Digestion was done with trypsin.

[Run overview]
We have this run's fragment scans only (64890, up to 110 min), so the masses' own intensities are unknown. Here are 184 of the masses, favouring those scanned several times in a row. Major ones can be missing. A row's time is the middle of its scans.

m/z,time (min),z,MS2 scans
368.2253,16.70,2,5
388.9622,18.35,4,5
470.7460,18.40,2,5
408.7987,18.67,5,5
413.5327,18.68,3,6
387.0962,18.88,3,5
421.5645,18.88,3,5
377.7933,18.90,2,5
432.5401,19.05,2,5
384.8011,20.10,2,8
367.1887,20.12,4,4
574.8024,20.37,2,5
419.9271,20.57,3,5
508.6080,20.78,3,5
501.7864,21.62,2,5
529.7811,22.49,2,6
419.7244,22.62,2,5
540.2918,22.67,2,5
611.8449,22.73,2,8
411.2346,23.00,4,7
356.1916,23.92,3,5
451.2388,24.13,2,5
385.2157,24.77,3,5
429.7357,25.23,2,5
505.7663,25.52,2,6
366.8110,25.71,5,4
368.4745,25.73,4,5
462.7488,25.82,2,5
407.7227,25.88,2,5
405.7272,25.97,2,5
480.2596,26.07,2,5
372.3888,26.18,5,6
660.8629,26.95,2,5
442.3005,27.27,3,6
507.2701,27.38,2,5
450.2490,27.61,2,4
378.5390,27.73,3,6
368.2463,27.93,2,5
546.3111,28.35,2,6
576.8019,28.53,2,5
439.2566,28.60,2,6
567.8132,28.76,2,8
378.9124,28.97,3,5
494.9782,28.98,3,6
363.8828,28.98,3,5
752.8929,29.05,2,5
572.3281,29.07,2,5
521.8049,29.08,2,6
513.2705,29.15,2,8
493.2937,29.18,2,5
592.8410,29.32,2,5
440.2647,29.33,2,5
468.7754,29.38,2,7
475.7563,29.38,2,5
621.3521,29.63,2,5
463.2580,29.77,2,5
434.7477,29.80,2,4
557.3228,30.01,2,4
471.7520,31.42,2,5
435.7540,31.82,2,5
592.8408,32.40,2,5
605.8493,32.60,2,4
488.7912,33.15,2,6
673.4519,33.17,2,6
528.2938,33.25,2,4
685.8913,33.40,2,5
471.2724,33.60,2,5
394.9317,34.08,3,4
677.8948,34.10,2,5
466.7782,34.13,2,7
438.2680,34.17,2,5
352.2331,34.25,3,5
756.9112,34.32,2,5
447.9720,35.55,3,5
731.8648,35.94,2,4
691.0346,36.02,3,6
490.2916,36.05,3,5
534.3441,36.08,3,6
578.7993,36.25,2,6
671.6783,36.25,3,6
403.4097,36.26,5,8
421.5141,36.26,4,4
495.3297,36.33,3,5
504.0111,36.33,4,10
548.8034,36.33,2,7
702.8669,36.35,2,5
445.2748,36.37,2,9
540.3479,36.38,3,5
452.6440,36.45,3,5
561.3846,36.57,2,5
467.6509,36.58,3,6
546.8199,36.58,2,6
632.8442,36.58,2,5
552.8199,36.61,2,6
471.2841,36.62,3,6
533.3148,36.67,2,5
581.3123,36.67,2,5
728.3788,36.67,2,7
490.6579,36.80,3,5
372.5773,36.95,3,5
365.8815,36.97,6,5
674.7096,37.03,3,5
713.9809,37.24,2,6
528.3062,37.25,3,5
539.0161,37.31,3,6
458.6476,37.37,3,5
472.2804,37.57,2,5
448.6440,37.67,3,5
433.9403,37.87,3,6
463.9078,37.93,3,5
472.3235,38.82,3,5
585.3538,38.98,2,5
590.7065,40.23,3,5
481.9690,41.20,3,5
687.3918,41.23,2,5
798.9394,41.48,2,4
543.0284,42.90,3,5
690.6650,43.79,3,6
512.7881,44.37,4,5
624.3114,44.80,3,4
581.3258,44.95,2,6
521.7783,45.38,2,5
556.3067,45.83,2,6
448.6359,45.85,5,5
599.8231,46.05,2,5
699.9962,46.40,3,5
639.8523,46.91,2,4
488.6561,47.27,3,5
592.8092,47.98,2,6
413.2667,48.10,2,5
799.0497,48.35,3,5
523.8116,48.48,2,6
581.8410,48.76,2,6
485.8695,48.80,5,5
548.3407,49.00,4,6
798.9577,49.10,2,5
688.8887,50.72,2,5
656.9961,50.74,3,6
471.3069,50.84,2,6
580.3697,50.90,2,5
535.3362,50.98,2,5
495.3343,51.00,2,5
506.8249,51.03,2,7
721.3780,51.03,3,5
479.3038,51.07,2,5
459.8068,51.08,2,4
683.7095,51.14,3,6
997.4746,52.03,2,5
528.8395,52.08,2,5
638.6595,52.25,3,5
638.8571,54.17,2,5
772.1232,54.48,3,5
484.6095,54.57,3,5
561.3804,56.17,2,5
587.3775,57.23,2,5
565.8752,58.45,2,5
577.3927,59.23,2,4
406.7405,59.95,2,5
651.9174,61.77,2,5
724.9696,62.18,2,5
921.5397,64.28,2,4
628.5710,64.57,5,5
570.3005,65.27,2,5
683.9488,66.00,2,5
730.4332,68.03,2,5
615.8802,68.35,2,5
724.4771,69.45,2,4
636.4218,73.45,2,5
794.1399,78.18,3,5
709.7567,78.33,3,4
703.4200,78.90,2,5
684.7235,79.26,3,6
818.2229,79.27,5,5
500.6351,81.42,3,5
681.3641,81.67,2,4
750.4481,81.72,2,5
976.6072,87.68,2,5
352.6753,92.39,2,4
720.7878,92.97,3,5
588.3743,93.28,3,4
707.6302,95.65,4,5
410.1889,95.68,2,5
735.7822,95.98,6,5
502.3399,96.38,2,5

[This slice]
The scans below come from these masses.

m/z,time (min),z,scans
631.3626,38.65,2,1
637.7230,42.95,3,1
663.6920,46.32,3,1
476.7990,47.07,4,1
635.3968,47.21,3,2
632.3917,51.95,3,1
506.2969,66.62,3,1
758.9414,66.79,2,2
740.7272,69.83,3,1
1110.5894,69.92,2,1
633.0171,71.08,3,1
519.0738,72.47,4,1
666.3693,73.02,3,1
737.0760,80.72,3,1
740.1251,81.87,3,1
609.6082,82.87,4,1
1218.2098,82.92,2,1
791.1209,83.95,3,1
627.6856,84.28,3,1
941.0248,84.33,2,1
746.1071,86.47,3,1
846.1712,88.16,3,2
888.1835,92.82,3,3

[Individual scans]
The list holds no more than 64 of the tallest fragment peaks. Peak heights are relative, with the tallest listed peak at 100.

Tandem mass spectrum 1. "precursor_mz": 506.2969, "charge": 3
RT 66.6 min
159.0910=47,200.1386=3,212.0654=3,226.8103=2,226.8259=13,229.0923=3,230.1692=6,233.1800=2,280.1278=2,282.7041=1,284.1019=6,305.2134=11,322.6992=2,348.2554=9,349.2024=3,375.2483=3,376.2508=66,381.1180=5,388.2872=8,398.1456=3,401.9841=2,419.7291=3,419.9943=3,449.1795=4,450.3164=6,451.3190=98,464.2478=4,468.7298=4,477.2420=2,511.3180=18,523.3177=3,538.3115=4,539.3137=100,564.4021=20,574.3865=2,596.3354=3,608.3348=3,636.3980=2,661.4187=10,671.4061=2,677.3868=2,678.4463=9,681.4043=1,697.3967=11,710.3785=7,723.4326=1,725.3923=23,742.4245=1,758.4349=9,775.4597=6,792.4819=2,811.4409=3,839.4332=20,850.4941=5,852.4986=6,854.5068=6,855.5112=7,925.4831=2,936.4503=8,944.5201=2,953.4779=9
ID: [+304.2071]-AYWNNLK[+304.2071] - confident, 99%
Matched peaks: 451.32 (y1), 564.40 (y2), 282.70 (y2++), 678.45 (y3), 792.48 (y4), 376.25 (b1), 539.31 (b2), 725.39 (b3), 839.43 (b4), 953.48 (b5), 661.42 (y3-NH3), 775.46 (y4-NH3), 936.45 (b5-NH3), 348.26 (a1), 511.32 (a2), 697.40 (a3), 811.44 (a4), 925.48 (a5), 229.09 (int(NN)), 159.09 (immonium W), 305.21 (cleaved tag)

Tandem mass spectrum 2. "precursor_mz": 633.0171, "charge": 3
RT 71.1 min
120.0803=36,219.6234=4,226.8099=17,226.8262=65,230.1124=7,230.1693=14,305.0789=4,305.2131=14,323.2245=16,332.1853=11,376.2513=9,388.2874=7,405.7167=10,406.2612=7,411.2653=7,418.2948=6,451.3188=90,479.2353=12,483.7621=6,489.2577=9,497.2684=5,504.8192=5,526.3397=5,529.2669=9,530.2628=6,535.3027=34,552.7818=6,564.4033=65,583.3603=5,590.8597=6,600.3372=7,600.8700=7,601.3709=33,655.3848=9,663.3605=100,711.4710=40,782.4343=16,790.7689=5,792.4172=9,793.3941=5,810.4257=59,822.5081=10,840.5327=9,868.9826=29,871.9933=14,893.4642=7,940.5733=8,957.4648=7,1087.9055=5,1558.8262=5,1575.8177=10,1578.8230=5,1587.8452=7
ID: [+304.2071]-TEQFM[+15.9949]TQFLK[+304.2071] - confident, 99%
Matched peaks: 451.32 (y1), 564.40 (y2), 711.47 (y3), 940.57 (y5), 406.26 (b1), 535.30 (b2), 663.36 (b3), 810.43 (b4), 957.46 (b5), 822.51 (y4-NH3), 792.42 (b4-H2O), 893.46 (b5-CH4SO), 782.43 (a4), 230.11 (int(TQ)), 120.08 (immonium F), 305.21 (cleaved tag)

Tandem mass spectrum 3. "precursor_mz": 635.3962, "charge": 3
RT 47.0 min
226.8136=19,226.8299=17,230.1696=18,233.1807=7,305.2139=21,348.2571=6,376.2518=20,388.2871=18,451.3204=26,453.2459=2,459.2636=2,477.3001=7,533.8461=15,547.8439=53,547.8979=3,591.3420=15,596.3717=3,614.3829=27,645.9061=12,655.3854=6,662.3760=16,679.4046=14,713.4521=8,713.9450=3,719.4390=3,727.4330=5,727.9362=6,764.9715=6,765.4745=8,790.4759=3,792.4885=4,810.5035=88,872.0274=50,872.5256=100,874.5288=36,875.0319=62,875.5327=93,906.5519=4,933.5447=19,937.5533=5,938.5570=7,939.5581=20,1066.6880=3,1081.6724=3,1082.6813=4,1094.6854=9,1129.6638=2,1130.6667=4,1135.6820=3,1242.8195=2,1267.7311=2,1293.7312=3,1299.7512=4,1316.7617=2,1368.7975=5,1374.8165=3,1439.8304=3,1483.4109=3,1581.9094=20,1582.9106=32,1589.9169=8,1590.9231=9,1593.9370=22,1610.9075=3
ID: [+304.2071]-ATNAK[+304.2071]PVYK[+304.2071] - confident, 99%
Matched peaks: 451.32 (y1), 614.38 (y2), 713.45 (y3), 810.50 (y4), 764.97 (y8++), 376.25 (b1), 477.30 (b2), 591.34 (b3), 662.38 (b4), 1094.69 (b5), 547.84 (b5++), 596.37 (b6++), 645.91 (b7++), 727.43 (b8++), 348.26 (a1), 1066.69 (a5), 719.44 (int(TNAK[+304.2071])), 305.21 (cleaved tag), 727.94 (b8++ M+1), 765.47 (y8++ M+1)

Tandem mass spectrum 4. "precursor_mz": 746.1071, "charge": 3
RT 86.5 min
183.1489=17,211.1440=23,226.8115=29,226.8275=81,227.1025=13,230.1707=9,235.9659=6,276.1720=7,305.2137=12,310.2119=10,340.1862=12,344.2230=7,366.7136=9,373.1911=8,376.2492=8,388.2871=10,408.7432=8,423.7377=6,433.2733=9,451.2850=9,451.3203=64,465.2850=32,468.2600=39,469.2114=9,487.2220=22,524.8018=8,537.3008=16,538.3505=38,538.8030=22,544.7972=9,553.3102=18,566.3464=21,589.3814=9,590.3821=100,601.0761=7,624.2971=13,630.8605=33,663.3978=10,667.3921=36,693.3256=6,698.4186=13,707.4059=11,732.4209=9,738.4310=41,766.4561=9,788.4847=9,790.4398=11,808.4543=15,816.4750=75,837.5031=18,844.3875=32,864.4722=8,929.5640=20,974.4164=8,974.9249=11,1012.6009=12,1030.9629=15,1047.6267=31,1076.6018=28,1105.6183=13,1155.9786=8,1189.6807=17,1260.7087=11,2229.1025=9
ID: [+304.2071]-TLAPEIM[+15.9949]IPLVATDK[+304.2071] - confident, 99%
Matched peaks: 451.32 (y1), 566.35 (y2), 667.39 (y3), 738.43 (y4), 837.50 (y5), 1047.63 (y7), 590.38 (b3), 816.48 (b5), 929.56 (b6), 1076.60 (b7), 1189.68 (b8), 1012.60 (b7-CH4SO), 788.48 (a5), 310.21 (int(PLV)), 340.19 (int(PEI)), 487.22 (int(PEIM[+15.9949])), 305.21 (cleaved tag)
Probably co-isolated: [+304.2071]-AVSTSNALGLMQMIPPTAQEVSK[+304.2071], charge 4, m/z 746.16; its peaks: 538.35 (y2), 663.40 (b4), 864.47 (b6), 1105.62 (b9), 1260.71 (y9)

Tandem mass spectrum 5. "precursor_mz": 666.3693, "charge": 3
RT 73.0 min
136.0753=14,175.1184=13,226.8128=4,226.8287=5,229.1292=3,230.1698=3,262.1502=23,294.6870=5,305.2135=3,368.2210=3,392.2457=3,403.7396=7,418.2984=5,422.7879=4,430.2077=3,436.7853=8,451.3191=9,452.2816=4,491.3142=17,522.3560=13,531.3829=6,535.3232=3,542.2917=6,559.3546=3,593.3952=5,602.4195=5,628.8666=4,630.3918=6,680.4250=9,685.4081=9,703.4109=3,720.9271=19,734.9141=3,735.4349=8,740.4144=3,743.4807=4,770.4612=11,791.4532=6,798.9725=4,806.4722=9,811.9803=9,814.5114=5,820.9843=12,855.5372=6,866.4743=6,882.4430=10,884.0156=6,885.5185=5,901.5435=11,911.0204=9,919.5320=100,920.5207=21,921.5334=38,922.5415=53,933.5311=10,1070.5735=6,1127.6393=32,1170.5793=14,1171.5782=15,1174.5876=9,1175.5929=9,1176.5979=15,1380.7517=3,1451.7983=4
ID: [+304.2071]-SVPFANYAYSAAK[+304.2071] - confident, 99%
Matched peaks: 451.32 (y1), 522.36 (y2), 593.40 (y3), 680.43 (y4), 392.25 (b1), 491.31 (b2), 735.43 (b4), 806.47 (b5), 920.52 (b6), 136.08 (immonium Y), 305.21 (cleaved tag)
Probably co-isolated: [+304.2071]-LLANRPESALAVTLAR, charge 3, m/z 667.07; its peaks: 175.12 (y1), 531.38 (b2), 559.35 (y5), 602.42 (b3), 630.39 (y6), 743.48 (y7), 814.51 (y8), 901.54 (y9), 1127.64 (y11)

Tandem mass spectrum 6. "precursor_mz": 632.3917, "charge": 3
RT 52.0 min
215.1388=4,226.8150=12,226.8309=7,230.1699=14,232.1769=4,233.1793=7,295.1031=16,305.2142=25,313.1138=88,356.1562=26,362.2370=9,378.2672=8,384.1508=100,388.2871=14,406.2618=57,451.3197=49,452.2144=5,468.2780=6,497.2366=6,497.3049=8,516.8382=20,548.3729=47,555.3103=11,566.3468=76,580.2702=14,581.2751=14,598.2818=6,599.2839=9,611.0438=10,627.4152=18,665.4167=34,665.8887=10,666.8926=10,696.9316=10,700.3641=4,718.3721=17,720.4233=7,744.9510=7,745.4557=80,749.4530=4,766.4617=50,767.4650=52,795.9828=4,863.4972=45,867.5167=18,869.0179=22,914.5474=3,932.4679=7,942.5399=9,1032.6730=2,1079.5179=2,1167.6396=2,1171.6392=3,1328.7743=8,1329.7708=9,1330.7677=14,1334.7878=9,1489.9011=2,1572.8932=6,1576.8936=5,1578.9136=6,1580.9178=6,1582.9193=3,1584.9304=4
ID: [+304.2071]-TPPK[+304.2071]PSMPK[+304.2071] - confident, 98%
Matched peaks: 451.32 (y1), 548.37 (y2), 863.50 (y5), 696.93 (y7++), 1489.90 (y8), 745.46 (y8++), 497.30 (y8+++), 406.26 (b1), 1032.67 (b4), 516.84 (b4++), 1330.77 (b7-NH3), 665.89 (b7-NH3++), 378.27 (a1), 627.42 (int(PPK[+304.2071])), 942.54 (int(PPK[+304.2071]PSM)), 305.21 (cleaved tag)

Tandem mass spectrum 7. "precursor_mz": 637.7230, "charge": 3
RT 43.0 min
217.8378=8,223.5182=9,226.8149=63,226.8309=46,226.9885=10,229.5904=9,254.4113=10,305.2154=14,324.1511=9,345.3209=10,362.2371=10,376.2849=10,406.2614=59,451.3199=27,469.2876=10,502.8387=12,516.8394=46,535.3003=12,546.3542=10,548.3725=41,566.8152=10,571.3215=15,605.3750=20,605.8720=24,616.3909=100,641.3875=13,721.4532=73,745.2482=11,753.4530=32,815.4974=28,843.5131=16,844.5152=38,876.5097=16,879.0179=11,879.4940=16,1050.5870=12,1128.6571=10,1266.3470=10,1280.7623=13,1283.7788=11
Relative to scan 6, the neutral mass is about 15.99 Da heavier. The peaks in common include that scan's b1, b4++, y1 and y2. Shifted by that mass, divided by the ion's charge: scan 6's y5 to 879.49, y8++ to 753.45.
ID: [+304.2071]-TPPK[+304.2071]PSM[+15.9949]PK[+304.2071] - confident, 98%
Matched peaks: 451.32 (y1), 548.37 (y2), 879.49 (y5), 753.45 (y8++), 406.26 (b1), 516.84 (b4++), 815.50 (y5-CH4SO), 721.45 (y8-CH4SO++), 616.39 (p-CH4SO+++), 305.22 (cleaved tag)

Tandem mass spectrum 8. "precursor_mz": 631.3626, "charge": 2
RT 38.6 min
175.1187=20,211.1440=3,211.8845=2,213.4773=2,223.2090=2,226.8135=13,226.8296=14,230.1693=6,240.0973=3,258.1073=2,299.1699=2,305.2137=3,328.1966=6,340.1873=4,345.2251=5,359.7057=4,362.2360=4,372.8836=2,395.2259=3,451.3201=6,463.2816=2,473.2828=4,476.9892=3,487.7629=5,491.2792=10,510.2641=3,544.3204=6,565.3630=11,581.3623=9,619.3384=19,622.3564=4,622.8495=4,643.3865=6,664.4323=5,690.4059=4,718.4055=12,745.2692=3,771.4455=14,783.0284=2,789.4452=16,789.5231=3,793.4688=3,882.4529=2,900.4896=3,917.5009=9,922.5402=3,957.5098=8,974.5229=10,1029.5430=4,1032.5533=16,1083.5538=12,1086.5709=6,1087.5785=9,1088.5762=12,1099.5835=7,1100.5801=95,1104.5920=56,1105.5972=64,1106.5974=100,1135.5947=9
ID: [+304.2071]-GEQVAQGIR - confident, 99%
Matched peaks: 175.12 (y1), 345.23 (y3), 473.28 (y4), 544.32 (y5), 643.39 (y6), 771.45 (y7), 900.49 (y8), 362.24 (b1), 491.28 (b2), 619.34 (b3), 718.41 (b4), 789.45 (b5), 917.50 (b6), 974.52 (b7), 328.20 (y3-NH3), 463.28 (a2), 690.41 (a4), 622.36 (p-H2O++), 622.85 (p-NH3++), 299.17 (int(QVA)), 305.21 (cleaved tag)

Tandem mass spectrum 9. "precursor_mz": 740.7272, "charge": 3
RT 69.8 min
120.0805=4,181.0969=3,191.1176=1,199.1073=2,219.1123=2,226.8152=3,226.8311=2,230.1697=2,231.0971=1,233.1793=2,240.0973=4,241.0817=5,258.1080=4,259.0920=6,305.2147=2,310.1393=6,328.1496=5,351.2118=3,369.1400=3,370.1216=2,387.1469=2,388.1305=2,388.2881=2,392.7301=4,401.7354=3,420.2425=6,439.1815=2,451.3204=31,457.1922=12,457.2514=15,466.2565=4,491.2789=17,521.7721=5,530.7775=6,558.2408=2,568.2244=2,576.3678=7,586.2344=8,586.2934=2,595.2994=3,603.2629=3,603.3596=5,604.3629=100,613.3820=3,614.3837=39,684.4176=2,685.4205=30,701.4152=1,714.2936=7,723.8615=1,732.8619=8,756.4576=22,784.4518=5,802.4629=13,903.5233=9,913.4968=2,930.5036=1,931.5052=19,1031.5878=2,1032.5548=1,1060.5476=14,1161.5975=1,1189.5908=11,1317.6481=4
ID: [+304.2071]-DALPTEEEQFAAYK[+304.2071] - confident, 99%
Matched peaks: 451.32 (y1), 614.38 (y2), 685.42 (y3), 756.46 (y4), 903.52 (y5), 1031.59 (y6), 420.24 (b1), 491.28 (b2), 604.36 (b3), 701.42 (b4), 802.46 (b5), 931.51 (b6), 1060.55 (b7), 1189.59 (b8), 1317.65 (b9), 784.45 (b5-H2O), 913.50 (b6-H2O), 576.37 (a3), 1032.55 (a7), 1161.60 (a8), 181.10 (int(PT-H2O)), 191.12 (int(FA-CO)), 199.11 (int(PT)), 219.11 (int(FA)), 231.10 (int(TE)), 240.10 (int(EQ-H2O)), 241.08 (int(EE-H2O)), 258.11 (int(EQ)), 259.09 (int(EE)), 310.14 (int(PTE-H2O)), 328.15 (int(PTE)), 457.19 (int(PTEE)), 586.23 (int(PTEEE)), 714.29 (int(PTEEEQ)), 120.08 (immonium F), 305.21 (cleaved tag)

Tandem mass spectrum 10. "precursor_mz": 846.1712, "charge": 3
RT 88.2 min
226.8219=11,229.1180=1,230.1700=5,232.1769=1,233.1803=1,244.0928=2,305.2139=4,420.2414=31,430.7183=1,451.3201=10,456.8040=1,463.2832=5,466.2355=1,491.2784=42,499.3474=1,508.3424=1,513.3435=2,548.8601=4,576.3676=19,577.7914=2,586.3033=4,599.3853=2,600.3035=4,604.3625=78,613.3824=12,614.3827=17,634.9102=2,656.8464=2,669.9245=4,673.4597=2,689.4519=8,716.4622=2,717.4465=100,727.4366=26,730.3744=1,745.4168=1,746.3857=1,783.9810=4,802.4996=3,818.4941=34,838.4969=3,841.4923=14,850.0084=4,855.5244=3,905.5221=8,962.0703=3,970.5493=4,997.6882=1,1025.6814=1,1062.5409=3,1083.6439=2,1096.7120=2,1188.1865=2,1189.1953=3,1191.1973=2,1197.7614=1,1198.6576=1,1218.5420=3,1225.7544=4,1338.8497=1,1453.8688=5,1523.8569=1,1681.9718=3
ID: [+304.2071]-IRVPAALAELDLDQLYK[+304.2071] - confident, 99%
Matched peaks: 451.32 (y1), 614.38 (y2), 855.52 (y4), 970.55 (y5), 1083.64 (y6), 1198.66 (y7), 673.46 (b3), 456.80 (b6++), 1025.68 (b7), 513.34 (b7++), 1096.71 (b8), 548.86 (b8++), 1225.75 (b9), 613.38 (b9++), 1338.85 (b10), 669.92 (b10++), 1453.87 (b11), 727.44 (b11++), 783.98 (b12++), 1681.97 (b13), 841.49 (b13++), 905.52 (b14++), 962.07 (b15++), 838.50 (y4-NH3), 997.69 (a7), 1197.76 (a9), 305.21 (cleaved tag)

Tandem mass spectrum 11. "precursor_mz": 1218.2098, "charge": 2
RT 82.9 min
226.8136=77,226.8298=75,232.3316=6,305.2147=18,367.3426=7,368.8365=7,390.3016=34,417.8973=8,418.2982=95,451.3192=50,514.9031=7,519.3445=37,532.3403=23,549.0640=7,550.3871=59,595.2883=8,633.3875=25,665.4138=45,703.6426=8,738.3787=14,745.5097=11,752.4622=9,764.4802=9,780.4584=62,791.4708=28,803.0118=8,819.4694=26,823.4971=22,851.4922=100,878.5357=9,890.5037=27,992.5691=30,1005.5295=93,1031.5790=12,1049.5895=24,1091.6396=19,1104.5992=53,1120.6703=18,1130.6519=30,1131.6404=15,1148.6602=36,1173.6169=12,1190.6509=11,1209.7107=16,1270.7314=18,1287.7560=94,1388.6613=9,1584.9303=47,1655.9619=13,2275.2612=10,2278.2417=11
ID: [+304.2071]-ITFNAPTVPVVNNVDVK[+304.2071] - confident, 98%
Matched peaks: 451.32 (y1), 550.39 (y2), 665.41 (y3), 764.48 (y4), 992.57 (y6), 1091.64 (y7), 1287.76 (y9), 1584.93 (y12), 1655.96 (y13), 418.30 (b1), 519.34 (b2), 780.46 (b4), 851.49 (b5), 1049.59 (b7), 1148.66 (b8), 1270.73 (y9-NH3), 1031.58 (b7-H2O), 1130.65 (b8-H2O), 1131.64 (b8-NH3), 390.30 (a1), 752.46 (a4), 823.50 (a5), 1120.67 (a8), 305.21 (cleaved tag)

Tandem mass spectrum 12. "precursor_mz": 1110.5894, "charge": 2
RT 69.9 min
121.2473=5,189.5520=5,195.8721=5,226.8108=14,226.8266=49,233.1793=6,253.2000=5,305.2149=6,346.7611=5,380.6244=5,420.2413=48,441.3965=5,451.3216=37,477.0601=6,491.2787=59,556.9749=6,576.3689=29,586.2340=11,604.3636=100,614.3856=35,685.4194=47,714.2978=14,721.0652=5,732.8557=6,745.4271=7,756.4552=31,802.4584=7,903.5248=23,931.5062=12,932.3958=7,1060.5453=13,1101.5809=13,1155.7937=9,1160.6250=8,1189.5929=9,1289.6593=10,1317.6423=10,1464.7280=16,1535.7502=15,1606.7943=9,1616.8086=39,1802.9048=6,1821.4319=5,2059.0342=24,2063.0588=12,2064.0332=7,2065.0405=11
The same neutral mass as scan 9, in a different charge state and at about the same time. The peaks in common include that scan's b7, b8, b9, y1, y2, y3, y4 and y5.
ID: [+304.2071]-DALPTEEEQFAAYK[+304.2071] - confident, 99%
Matched peaks: 451.32 (y1), 614.39 (y2), 685.42 (y3), 756.46 (y4), 903.52 (y5), 1160.63 (y7), 1289.66 (y8), 1616.81 (y11), 420.24 (b1), 491.28 (b2), 604.36 (b3), 802.46 (b5), 931.51 (b6), 1060.55 (b7), 1189.59 (b8), 1317.64 (b9), 1464.73 (b10), 1535.75 (b11), 1606.79 (b12), 576.37 (a3), 1101.58 (p-H2O++), 586.23 (int(PTEEE)), 714.30 (int(PTEEEQ)), 305.21 (cleaved tag)

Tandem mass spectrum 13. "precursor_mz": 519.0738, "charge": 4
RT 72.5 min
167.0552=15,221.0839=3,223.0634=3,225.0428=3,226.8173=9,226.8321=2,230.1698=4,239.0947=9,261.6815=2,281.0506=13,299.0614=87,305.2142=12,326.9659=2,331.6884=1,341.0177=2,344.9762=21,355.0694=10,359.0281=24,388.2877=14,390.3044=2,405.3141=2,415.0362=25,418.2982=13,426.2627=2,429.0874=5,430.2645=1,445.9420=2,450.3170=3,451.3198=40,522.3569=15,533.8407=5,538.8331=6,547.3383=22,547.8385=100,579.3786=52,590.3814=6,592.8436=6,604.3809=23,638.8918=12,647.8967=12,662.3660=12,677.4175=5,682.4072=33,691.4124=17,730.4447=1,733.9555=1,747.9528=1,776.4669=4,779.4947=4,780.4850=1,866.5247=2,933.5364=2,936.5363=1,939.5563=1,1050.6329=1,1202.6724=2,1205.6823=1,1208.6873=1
ID: [+304.2071]-LEDK[+304.2071]LSSLGAK[+304.2071] - confident, 99%
Matched peaks: 451.32 (y1), 522.36 (y2), 261.68 (y2++), 579.38 (y3), 779.49 (y5), 866.52 (y6), 418.30 (b1), 547.34 (b2), 662.37 (b3), 547.84 (b4++), 604.38 (b5++), 647.90 (b6++), 691.41 (b7++), 747.95 (b8++), 776.47 (b9++), 538.83 (b4-H2O++), 638.89 (b6-H2O++), 682.41 (b7-H2O++), 390.30 (a1), 305.21 (cleaved tag)

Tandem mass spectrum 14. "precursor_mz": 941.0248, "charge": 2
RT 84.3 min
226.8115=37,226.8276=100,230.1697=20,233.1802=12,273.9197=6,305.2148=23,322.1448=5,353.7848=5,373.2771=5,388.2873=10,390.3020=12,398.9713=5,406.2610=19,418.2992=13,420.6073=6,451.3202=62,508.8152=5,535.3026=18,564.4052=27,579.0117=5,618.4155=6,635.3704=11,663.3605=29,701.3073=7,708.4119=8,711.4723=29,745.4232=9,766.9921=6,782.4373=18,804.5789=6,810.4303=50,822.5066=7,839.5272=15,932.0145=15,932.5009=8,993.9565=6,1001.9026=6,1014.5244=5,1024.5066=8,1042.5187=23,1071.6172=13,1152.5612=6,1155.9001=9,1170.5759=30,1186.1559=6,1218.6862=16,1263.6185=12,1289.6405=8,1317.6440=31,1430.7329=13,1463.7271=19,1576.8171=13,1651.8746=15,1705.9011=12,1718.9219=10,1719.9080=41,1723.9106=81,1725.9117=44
Compared with scan 2, the neutral mass is about 15.99 Da lighter. The peaks in common include scan 2's b1, b2, b3, b4, y1, y2 and y3.
ID: [+304.2071]-TEQFMTQFLK[+304.2071] - confident, 99%
Matched peaks: 451.32 (y1), 564.41 (y2), 711.47 (y3), 839.53 (y4), 1071.62 (y6), 1218.69 (y7), 406.26 (b1), 535.30 (b2), 663.36 (b3), 810.43 (b4), 1042.52 (b6), 1170.58 (b7), 1317.64 (b8), 1430.73 (b9), 822.51 (y4-NH3), 1024.51 (b6-H2O), 1152.56 (b7-H2O), 635.37 (a3), 782.44 (a4), 1014.52 (a6), 932.01 (p-H2O++), 305.21 (cleaved tag)

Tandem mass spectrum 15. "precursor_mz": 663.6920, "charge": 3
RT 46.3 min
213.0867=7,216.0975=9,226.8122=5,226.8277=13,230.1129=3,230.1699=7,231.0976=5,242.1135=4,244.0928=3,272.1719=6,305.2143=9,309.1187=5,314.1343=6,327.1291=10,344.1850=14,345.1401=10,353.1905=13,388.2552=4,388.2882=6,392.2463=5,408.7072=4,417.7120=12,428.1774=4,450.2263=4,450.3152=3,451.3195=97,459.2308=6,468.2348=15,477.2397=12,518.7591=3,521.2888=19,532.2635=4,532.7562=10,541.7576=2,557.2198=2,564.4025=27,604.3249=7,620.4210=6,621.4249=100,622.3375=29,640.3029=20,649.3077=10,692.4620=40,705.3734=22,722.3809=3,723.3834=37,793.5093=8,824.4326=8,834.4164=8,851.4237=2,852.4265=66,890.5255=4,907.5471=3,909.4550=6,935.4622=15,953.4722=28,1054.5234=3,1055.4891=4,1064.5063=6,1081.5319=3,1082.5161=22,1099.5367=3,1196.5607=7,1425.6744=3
ID: [+304.2071]-SETTETQ[+0.9840]NTAGLK[+304.2071] - confident, 99%
Matched peaks: 451.32 (y1), 564.40 (y2), 621.42 (y3), 692.46 (y4), 793.51 (y5), 907.55 (y6), 392.25 (b1), 521.29 (b2), 622.34 (b3), 723.38 (b4), 852.43 (b5), 953.47 (b6), 1082.52 (b7), 1196.56 (b8), 1425.67 (b11), 388.26 (y5-H2O++), 890.53 (y6-NH3), 604.32 (b3-H2O), 705.37 (b4-H2O), 834.42 (b5-H2O), 935.46 (b6-H2O), 1064.51 (b7-H2O), 824.43 (a5), 1054.52 (a7), 213.09 (int(ET-H2O)), 216.10 (int(NT)), 230.11 (int(TAG)), 231.10 (int(ET)), 244.09 (int(Q[+0.9840]N)), 327.13 (int(TQ[+0.9840]N-H2O)), 345.14 (int(TQ[+0.9840]N)), 305.21 (cleaved tag)

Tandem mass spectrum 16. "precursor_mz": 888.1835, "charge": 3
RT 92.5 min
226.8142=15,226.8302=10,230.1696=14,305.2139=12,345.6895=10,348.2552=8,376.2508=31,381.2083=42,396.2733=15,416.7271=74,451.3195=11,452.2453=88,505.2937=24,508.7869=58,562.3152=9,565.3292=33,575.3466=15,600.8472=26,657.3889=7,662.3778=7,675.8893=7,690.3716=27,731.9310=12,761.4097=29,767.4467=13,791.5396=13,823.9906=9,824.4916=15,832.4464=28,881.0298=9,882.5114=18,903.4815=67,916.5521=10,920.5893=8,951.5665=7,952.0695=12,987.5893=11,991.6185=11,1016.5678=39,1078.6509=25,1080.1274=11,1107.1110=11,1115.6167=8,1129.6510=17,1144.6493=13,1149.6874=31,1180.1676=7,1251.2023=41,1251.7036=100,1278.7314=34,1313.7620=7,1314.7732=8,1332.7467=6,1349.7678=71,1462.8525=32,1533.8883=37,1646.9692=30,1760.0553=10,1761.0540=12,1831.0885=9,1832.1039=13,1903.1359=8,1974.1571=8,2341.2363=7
ID: [+304.2071]-AEGQAAAILAIAEASAEALRK[+304.2071] - confident, 99%
Matched peaks: 451.32 (y1), 791.54 (y4), 396.27 (y4++), 920.59 (y5), 991.62 (y6), 1078.65 (y7), 1149.69 (y8), 575.35 (y8++), 1278.73 (y9), 1349.77 (y10), 1462.85 (y11), 731.93 (y11++), 1533.89 (y12), 767.45 (y12++), 1646.97 (y13), 823.99 (y13++), 1760.06 (y14), 1831.09 (y15), 951.57 (y16++), 376.25 (b1), 505.29 (b2), 562.32 (b3), 690.37 (b4), 761.41 (b5), 832.45 (b6), 903.48 (b7), 1016.57 (b8), 1129.65 (b9), 1313.76 (b11), 1332.75 (y10-NH3), 348.26 (a1), 662.38 (a4), 882.51 (p-NH3+++), 305.21 (cleaved tag), 824.49 (y13++ M+1), 952.07 (y16++ M+1), 1314.77 (b11 M+1), 1761.05 (y14 M+1), 1832.10 (y15 M+1)

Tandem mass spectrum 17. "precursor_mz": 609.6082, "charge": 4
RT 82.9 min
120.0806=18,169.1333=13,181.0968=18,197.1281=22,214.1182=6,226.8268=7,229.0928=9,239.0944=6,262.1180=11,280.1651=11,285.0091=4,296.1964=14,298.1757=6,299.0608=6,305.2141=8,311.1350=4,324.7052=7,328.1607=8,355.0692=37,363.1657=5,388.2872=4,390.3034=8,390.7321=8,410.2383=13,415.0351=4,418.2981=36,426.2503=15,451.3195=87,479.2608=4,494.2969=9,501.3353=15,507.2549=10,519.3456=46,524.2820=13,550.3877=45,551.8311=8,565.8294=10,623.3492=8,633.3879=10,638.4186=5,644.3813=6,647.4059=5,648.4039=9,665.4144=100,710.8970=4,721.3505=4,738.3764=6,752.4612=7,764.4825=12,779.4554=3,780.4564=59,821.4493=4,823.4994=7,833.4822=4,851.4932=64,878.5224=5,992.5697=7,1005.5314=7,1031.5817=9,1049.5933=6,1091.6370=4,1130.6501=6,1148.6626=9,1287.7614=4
Same neutral mass as scan 11, in a different charge state and at about the same time. Shared peaks include that scan's b8, y1, y2, y3, y4, y6, y7 and y9.
ID: [+304.2071]-ITFNAPTVPVVNNVDVK[+304.2071] - confident, 99%
Matched peaks: 451.32 (y1), 550.39 (y2), 665.41 (y3), 764.48 (y4), 878.52 (y5), 992.57 (y6), 1091.64 (y7), 1287.76 (y9), 644.38 (y9++), 418.30 (b1), 519.35 (b2), 780.46 (b4), 851.49 (b5), 1049.59 (b7), 1148.66 (b8), 647.41 (y3-H2O), 501.34 (b2-H2O), 648.40 (b3-H2O), 833.48 (b5-H2O), 1031.58 (b7-H2O), 1130.65 (b8-H2O), 390.30 (a1), 638.42 (a3), 752.46 (a4), 823.50 (a5), 169.13 (int(VP-CO)), 197.13 (int(VP)), 214.12 (int(VN)), 229.09 (int(NN)), 262.12 (int(FN)), 280.17 (int(PTV-H2O)), 296.20 (int(VPV)), 298.18 (int(PTV)), 328.16 (int(VNN)), 363.17 (int(TFN)), 410.24 (int(PVVN)), 494.30 (int(PTVPV)), 524.28 (int(PVVNN)), 623.35 (int(PVVNNV)), 120.08 (immonium F), 305.21 (cleaved tag)

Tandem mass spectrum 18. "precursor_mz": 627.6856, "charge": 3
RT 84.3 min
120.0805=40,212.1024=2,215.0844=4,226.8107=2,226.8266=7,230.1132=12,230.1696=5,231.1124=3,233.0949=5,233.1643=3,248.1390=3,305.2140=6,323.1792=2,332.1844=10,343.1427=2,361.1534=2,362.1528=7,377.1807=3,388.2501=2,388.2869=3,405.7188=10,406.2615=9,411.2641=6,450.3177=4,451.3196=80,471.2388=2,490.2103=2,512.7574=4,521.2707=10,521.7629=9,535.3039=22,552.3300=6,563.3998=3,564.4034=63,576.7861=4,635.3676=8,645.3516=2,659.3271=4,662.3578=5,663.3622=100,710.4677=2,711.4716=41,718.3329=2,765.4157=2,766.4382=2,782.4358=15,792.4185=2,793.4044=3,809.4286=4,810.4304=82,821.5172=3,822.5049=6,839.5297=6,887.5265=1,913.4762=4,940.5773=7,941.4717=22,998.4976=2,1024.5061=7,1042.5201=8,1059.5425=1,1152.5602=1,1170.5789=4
The same neutral mass as scan 14, in a different charge state and at about the same time. The peaks in common include scan 14's b3, b4, b6, b7, y1, y2, y3 and y4.
ID: [+304.2071]-TEQFMTQFLK[+304.2071] - confident, 99%
Matched peaks: 451.32 (y1), 564.40 (y2), 711.47 (y3), 839.53 (y4), 940.58 (y5), 406.26 (b1), 535.30 (b2), 663.36 (b3), 810.43 (b4), 941.47 (b5), 1042.52 (b6), 1170.58 (b7), 821.52 (y4-H2O), 822.50 (y4-NH3), 645.35 (b3-H2O), 792.42 (b4-H2O), 793.40 (b4-NH3), 1024.51 (b6-H2O), 1152.56 (b7-H2O), 635.37 (a3), 782.44 (a4), 913.48 (a5), 212.10 (int(TQ-H2O)), 215.08 (int(MT-H2O)), 230.11 (int(TQ)), 233.09 (int(MT)), 343.14 (int(MTQ-H2O)), 361.15 (int(MTQ)), 377.18 (int(TQF)), 120.08 (immonium F), 305.21 (cleaved tag)

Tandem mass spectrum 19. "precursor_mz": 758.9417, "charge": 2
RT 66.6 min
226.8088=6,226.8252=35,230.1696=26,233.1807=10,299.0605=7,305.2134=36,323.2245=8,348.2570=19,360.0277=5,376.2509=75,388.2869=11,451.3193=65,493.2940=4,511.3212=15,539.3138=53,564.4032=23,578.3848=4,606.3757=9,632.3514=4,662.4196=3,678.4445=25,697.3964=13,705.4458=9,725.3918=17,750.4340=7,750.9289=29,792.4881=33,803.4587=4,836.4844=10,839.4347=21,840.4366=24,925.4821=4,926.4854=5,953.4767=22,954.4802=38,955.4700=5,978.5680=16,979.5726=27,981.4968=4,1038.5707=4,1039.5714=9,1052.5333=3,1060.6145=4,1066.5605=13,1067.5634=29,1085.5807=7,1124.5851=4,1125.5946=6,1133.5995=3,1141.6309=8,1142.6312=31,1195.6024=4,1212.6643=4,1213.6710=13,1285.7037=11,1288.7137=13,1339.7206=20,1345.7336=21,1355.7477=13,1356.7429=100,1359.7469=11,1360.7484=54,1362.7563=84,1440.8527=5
Same neutral mass as scan 1, at another charge and at about the same time. Recurring here: that scan's b2, b3, b4, b5, y1, y2, y3 and y4.
ID: [+304.2071]-AYWNNLK[+304.2071] - confident, 99%
Matched peaks: 451.32 (y1), 564.40 (y2), 678.44 (y3), 792.49 (y4), 978.57 (y5), 1141.63 (y6), 376.25 (b1), 539.31 (b2), 725.39 (b3), 839.43 (b4), 953.48 (b5), 1066.56 (b6), 348.26 (a1), 511.32 (a2), 697.40 (a3), 925.48 (a5), 1038.57 (a6), 750.43 (p-NH3++), 305.21 (cleaved tag)

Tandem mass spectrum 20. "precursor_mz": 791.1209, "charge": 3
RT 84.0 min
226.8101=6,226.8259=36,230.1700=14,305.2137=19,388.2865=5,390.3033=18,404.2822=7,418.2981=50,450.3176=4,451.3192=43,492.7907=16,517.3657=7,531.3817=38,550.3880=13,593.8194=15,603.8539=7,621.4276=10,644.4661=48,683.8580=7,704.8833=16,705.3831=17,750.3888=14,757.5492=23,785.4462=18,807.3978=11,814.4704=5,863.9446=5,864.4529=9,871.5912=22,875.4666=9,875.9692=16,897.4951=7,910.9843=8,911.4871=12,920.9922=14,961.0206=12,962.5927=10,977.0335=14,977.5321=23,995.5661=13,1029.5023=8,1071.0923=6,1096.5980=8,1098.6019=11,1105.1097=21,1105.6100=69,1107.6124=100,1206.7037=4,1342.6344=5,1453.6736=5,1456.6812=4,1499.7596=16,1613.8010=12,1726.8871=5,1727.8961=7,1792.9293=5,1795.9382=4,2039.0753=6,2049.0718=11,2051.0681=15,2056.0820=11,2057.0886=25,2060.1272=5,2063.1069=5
ID: [+304.2071]-IYGGGNVISVSGLGDGIGK[+304.2071] - fairly confident, 90%
Matched peaks: 451.32 (y1), 621.43 (y3), 1206.70 (y10), 603.85 (y10++), 977.53 (y18++), 418.30 (b1), 390.30 (a1), 785.45 (p-NH3+++), 305.21 (cleaved tag)

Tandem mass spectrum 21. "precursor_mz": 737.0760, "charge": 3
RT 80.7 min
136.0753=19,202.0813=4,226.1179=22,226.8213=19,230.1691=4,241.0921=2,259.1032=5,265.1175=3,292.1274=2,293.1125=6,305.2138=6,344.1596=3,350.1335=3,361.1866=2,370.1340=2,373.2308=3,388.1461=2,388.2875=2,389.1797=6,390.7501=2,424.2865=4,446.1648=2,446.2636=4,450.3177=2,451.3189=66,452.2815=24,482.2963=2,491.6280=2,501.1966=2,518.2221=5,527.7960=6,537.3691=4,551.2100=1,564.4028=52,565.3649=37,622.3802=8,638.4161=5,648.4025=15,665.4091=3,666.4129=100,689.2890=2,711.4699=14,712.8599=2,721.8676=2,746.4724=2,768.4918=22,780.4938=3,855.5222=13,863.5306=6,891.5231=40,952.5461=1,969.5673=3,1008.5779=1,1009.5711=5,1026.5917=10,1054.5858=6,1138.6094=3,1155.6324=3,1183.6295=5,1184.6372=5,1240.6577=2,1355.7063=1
ID: [+304.2071]-FITPQYEGNSGFLK[+304.2071] - confident, 99%
Matched peaks: 451.32 (y1), 564.40 (y2), 711.47 (y3), 768.49 (y4), 855.52 (y5), 969.57 (y6), 1026.59 (y7), 1155.63 (y8), 452.28 (b1), 565.36 (b2), 666.41 (b3), 891.52 (b5), 1054.59 (b6), 1183.63 (b7), 1240.66 (b8), 952.55 (y6-NH3), 1008.58 (y7-H2O), 1138.61 (y8-NH3), 648.40 (b3-H2O), 424.29 (a1), 537.37 (a2), 638.42 (a3), 863.53 (a5), 202.08 (int(NS)), 226.12 (int(PQ)), 241.09 (int(GNS-H2O)), 259.10 (int(GNS)), 265.12 (int(YE-CO)), 292.13 (int(QY)), 293.11 (int(YE)), 350.13 (int(YEG)), 388.15 (int(EGNS)), 389.18 (int(PQY)), 518.22 (int(PQYE)), 689.29 (int(PQYEGN)), 136.08 (immonium Y), 305.21 (cleaved tag), 1184.64 (b7 M+1)

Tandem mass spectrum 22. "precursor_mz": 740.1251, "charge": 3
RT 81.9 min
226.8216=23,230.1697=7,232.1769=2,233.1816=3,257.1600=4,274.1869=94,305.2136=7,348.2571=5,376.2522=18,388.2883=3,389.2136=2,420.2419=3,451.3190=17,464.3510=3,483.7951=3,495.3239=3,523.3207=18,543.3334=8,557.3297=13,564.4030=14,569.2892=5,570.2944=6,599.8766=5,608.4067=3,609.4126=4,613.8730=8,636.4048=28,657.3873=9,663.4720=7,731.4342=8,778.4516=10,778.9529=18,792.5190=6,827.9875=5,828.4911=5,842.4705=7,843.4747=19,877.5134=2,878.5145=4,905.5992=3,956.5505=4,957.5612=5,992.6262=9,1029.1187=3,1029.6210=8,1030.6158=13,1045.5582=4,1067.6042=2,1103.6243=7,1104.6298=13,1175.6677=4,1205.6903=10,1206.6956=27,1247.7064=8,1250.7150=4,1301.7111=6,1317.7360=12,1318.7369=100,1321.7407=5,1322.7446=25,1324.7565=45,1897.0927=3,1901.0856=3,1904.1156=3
ID: [+304.2071]-DK[+304.2071]NFISLEVLK[+304.2071] - confident, 99%
Matched peaks: 451.32 (y1), 564.40 (y2), 663.47 (y3), 792.52 (y4), 905.60 (y5), 992.63 (y6), 420.24 (b1), 483.80 (b3++), 557.33 (b4++), 613.87 (b5++), 657.39 (b6++), 778.45 (b8++), 827.99 (b9++), 305.21 (cleaved tag), 778.95 (b8++ M+1), 828.49 (b9++ M+1)

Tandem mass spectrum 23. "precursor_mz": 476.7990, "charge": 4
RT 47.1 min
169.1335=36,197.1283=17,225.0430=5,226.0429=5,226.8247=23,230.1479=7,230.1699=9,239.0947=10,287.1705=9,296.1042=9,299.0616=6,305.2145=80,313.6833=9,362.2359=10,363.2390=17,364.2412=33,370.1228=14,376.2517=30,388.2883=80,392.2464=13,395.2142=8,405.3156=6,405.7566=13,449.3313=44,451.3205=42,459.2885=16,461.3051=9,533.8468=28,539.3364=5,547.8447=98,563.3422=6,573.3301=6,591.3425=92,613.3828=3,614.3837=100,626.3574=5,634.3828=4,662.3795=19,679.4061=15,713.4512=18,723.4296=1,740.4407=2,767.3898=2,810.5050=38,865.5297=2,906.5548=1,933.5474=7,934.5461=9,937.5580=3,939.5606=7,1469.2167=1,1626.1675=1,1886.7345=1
The same neutral mass as scan 3, at another charge and at about the same time. Recurring here: that scan's b1, b3, b4, b5++, y1, y2, y3 and y4.
ID: [+304.2071]-ATNAK[+304.2071]PVYK[+304.2071] - confident, 99%
Matched peaks: 451.32 (y1), 614.38 (y2), 713.45 (y3), 810.51 (y4), 405.76 (y4++), 376.25 (b1), 591.34 (b3), 662.38 (b4), 547.84 (b5++), 459.29 (b2-H2O), 573.33 (b3-H2O), 539.34 (b5-NH3++), 563.34 (a3), 634.38 (a4), 169.13 (int(PV-CO)), 197.13 (int(PV)), 305.21 (cleaved tag)

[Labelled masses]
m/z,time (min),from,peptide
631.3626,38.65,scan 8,[+304.2071]-GEQVAQGIR
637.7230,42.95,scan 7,[+304.2071]-TPPK[+304.2071]PSM[+15.9949]PK[+304.2071]
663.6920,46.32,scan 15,[+304.2071]-SETTETQ[+0.9840]NTAGLK[+304.2071]
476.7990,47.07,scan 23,[+304.2071]-ATNAK[+304.2071]PVYK[+304.2071]
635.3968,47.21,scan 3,[+304.2071]-ATNAK[+304.2071]PVYK[+304.2071]
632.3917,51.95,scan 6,[+304.2071]-TPPK[+304.2071]PSMPK[+304.2071]
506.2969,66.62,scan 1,[+304.2071]-AYWNNLK[+304.2071]
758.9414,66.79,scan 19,[+304.2071]-AYWNNLK[+304.2071]
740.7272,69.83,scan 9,[+304.2071]-DALPTEEEQFAAYK[+304.2071]
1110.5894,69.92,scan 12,[+304.2071]-DALPTEEEQFAAYK[+304.2071]
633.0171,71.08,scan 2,[+304.2071]-TEQFM[+15.9949]TQFLK[+304.2071]
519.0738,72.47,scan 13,[+304.2071]-LEDK[+304.2071]LSSLGAK[+304.2071]
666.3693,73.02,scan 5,[+304.2071]-SVPFANYAYSAAK[+304.2071]
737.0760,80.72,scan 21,[+304.2071]-FITPQYEGNSGFLK[+304.2071]
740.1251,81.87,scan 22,[+304.2071]-DK[+304.2071]NFISLEVLK[+304.2071]
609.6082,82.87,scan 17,[+304.2071]-ITFNAPTVPVVNNVDVK[+304.2071]
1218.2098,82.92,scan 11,[+304.2071]-ITFNAPTVPVVNNVDVK[+304.2071]
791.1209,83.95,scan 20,[+304.2071]-IYGGGNVISVSGLGDGIGK[+304.2071]
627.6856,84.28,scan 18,[+304.2071]-TEQFMTQFLK[+304.2071]
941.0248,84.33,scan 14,[+304.2071]-TEQFMTQFLK[+304.2071]
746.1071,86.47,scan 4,[+304.2071]-TLAPEIM[+15.9949]IPLVATDK[+304.2071]
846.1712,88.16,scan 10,[+304.2071]-IRVPAALAELDLDQLYK[+304.2071]
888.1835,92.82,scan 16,[+304.2071]-AEGQAAAILAIAEASAEALRK[+304.2071]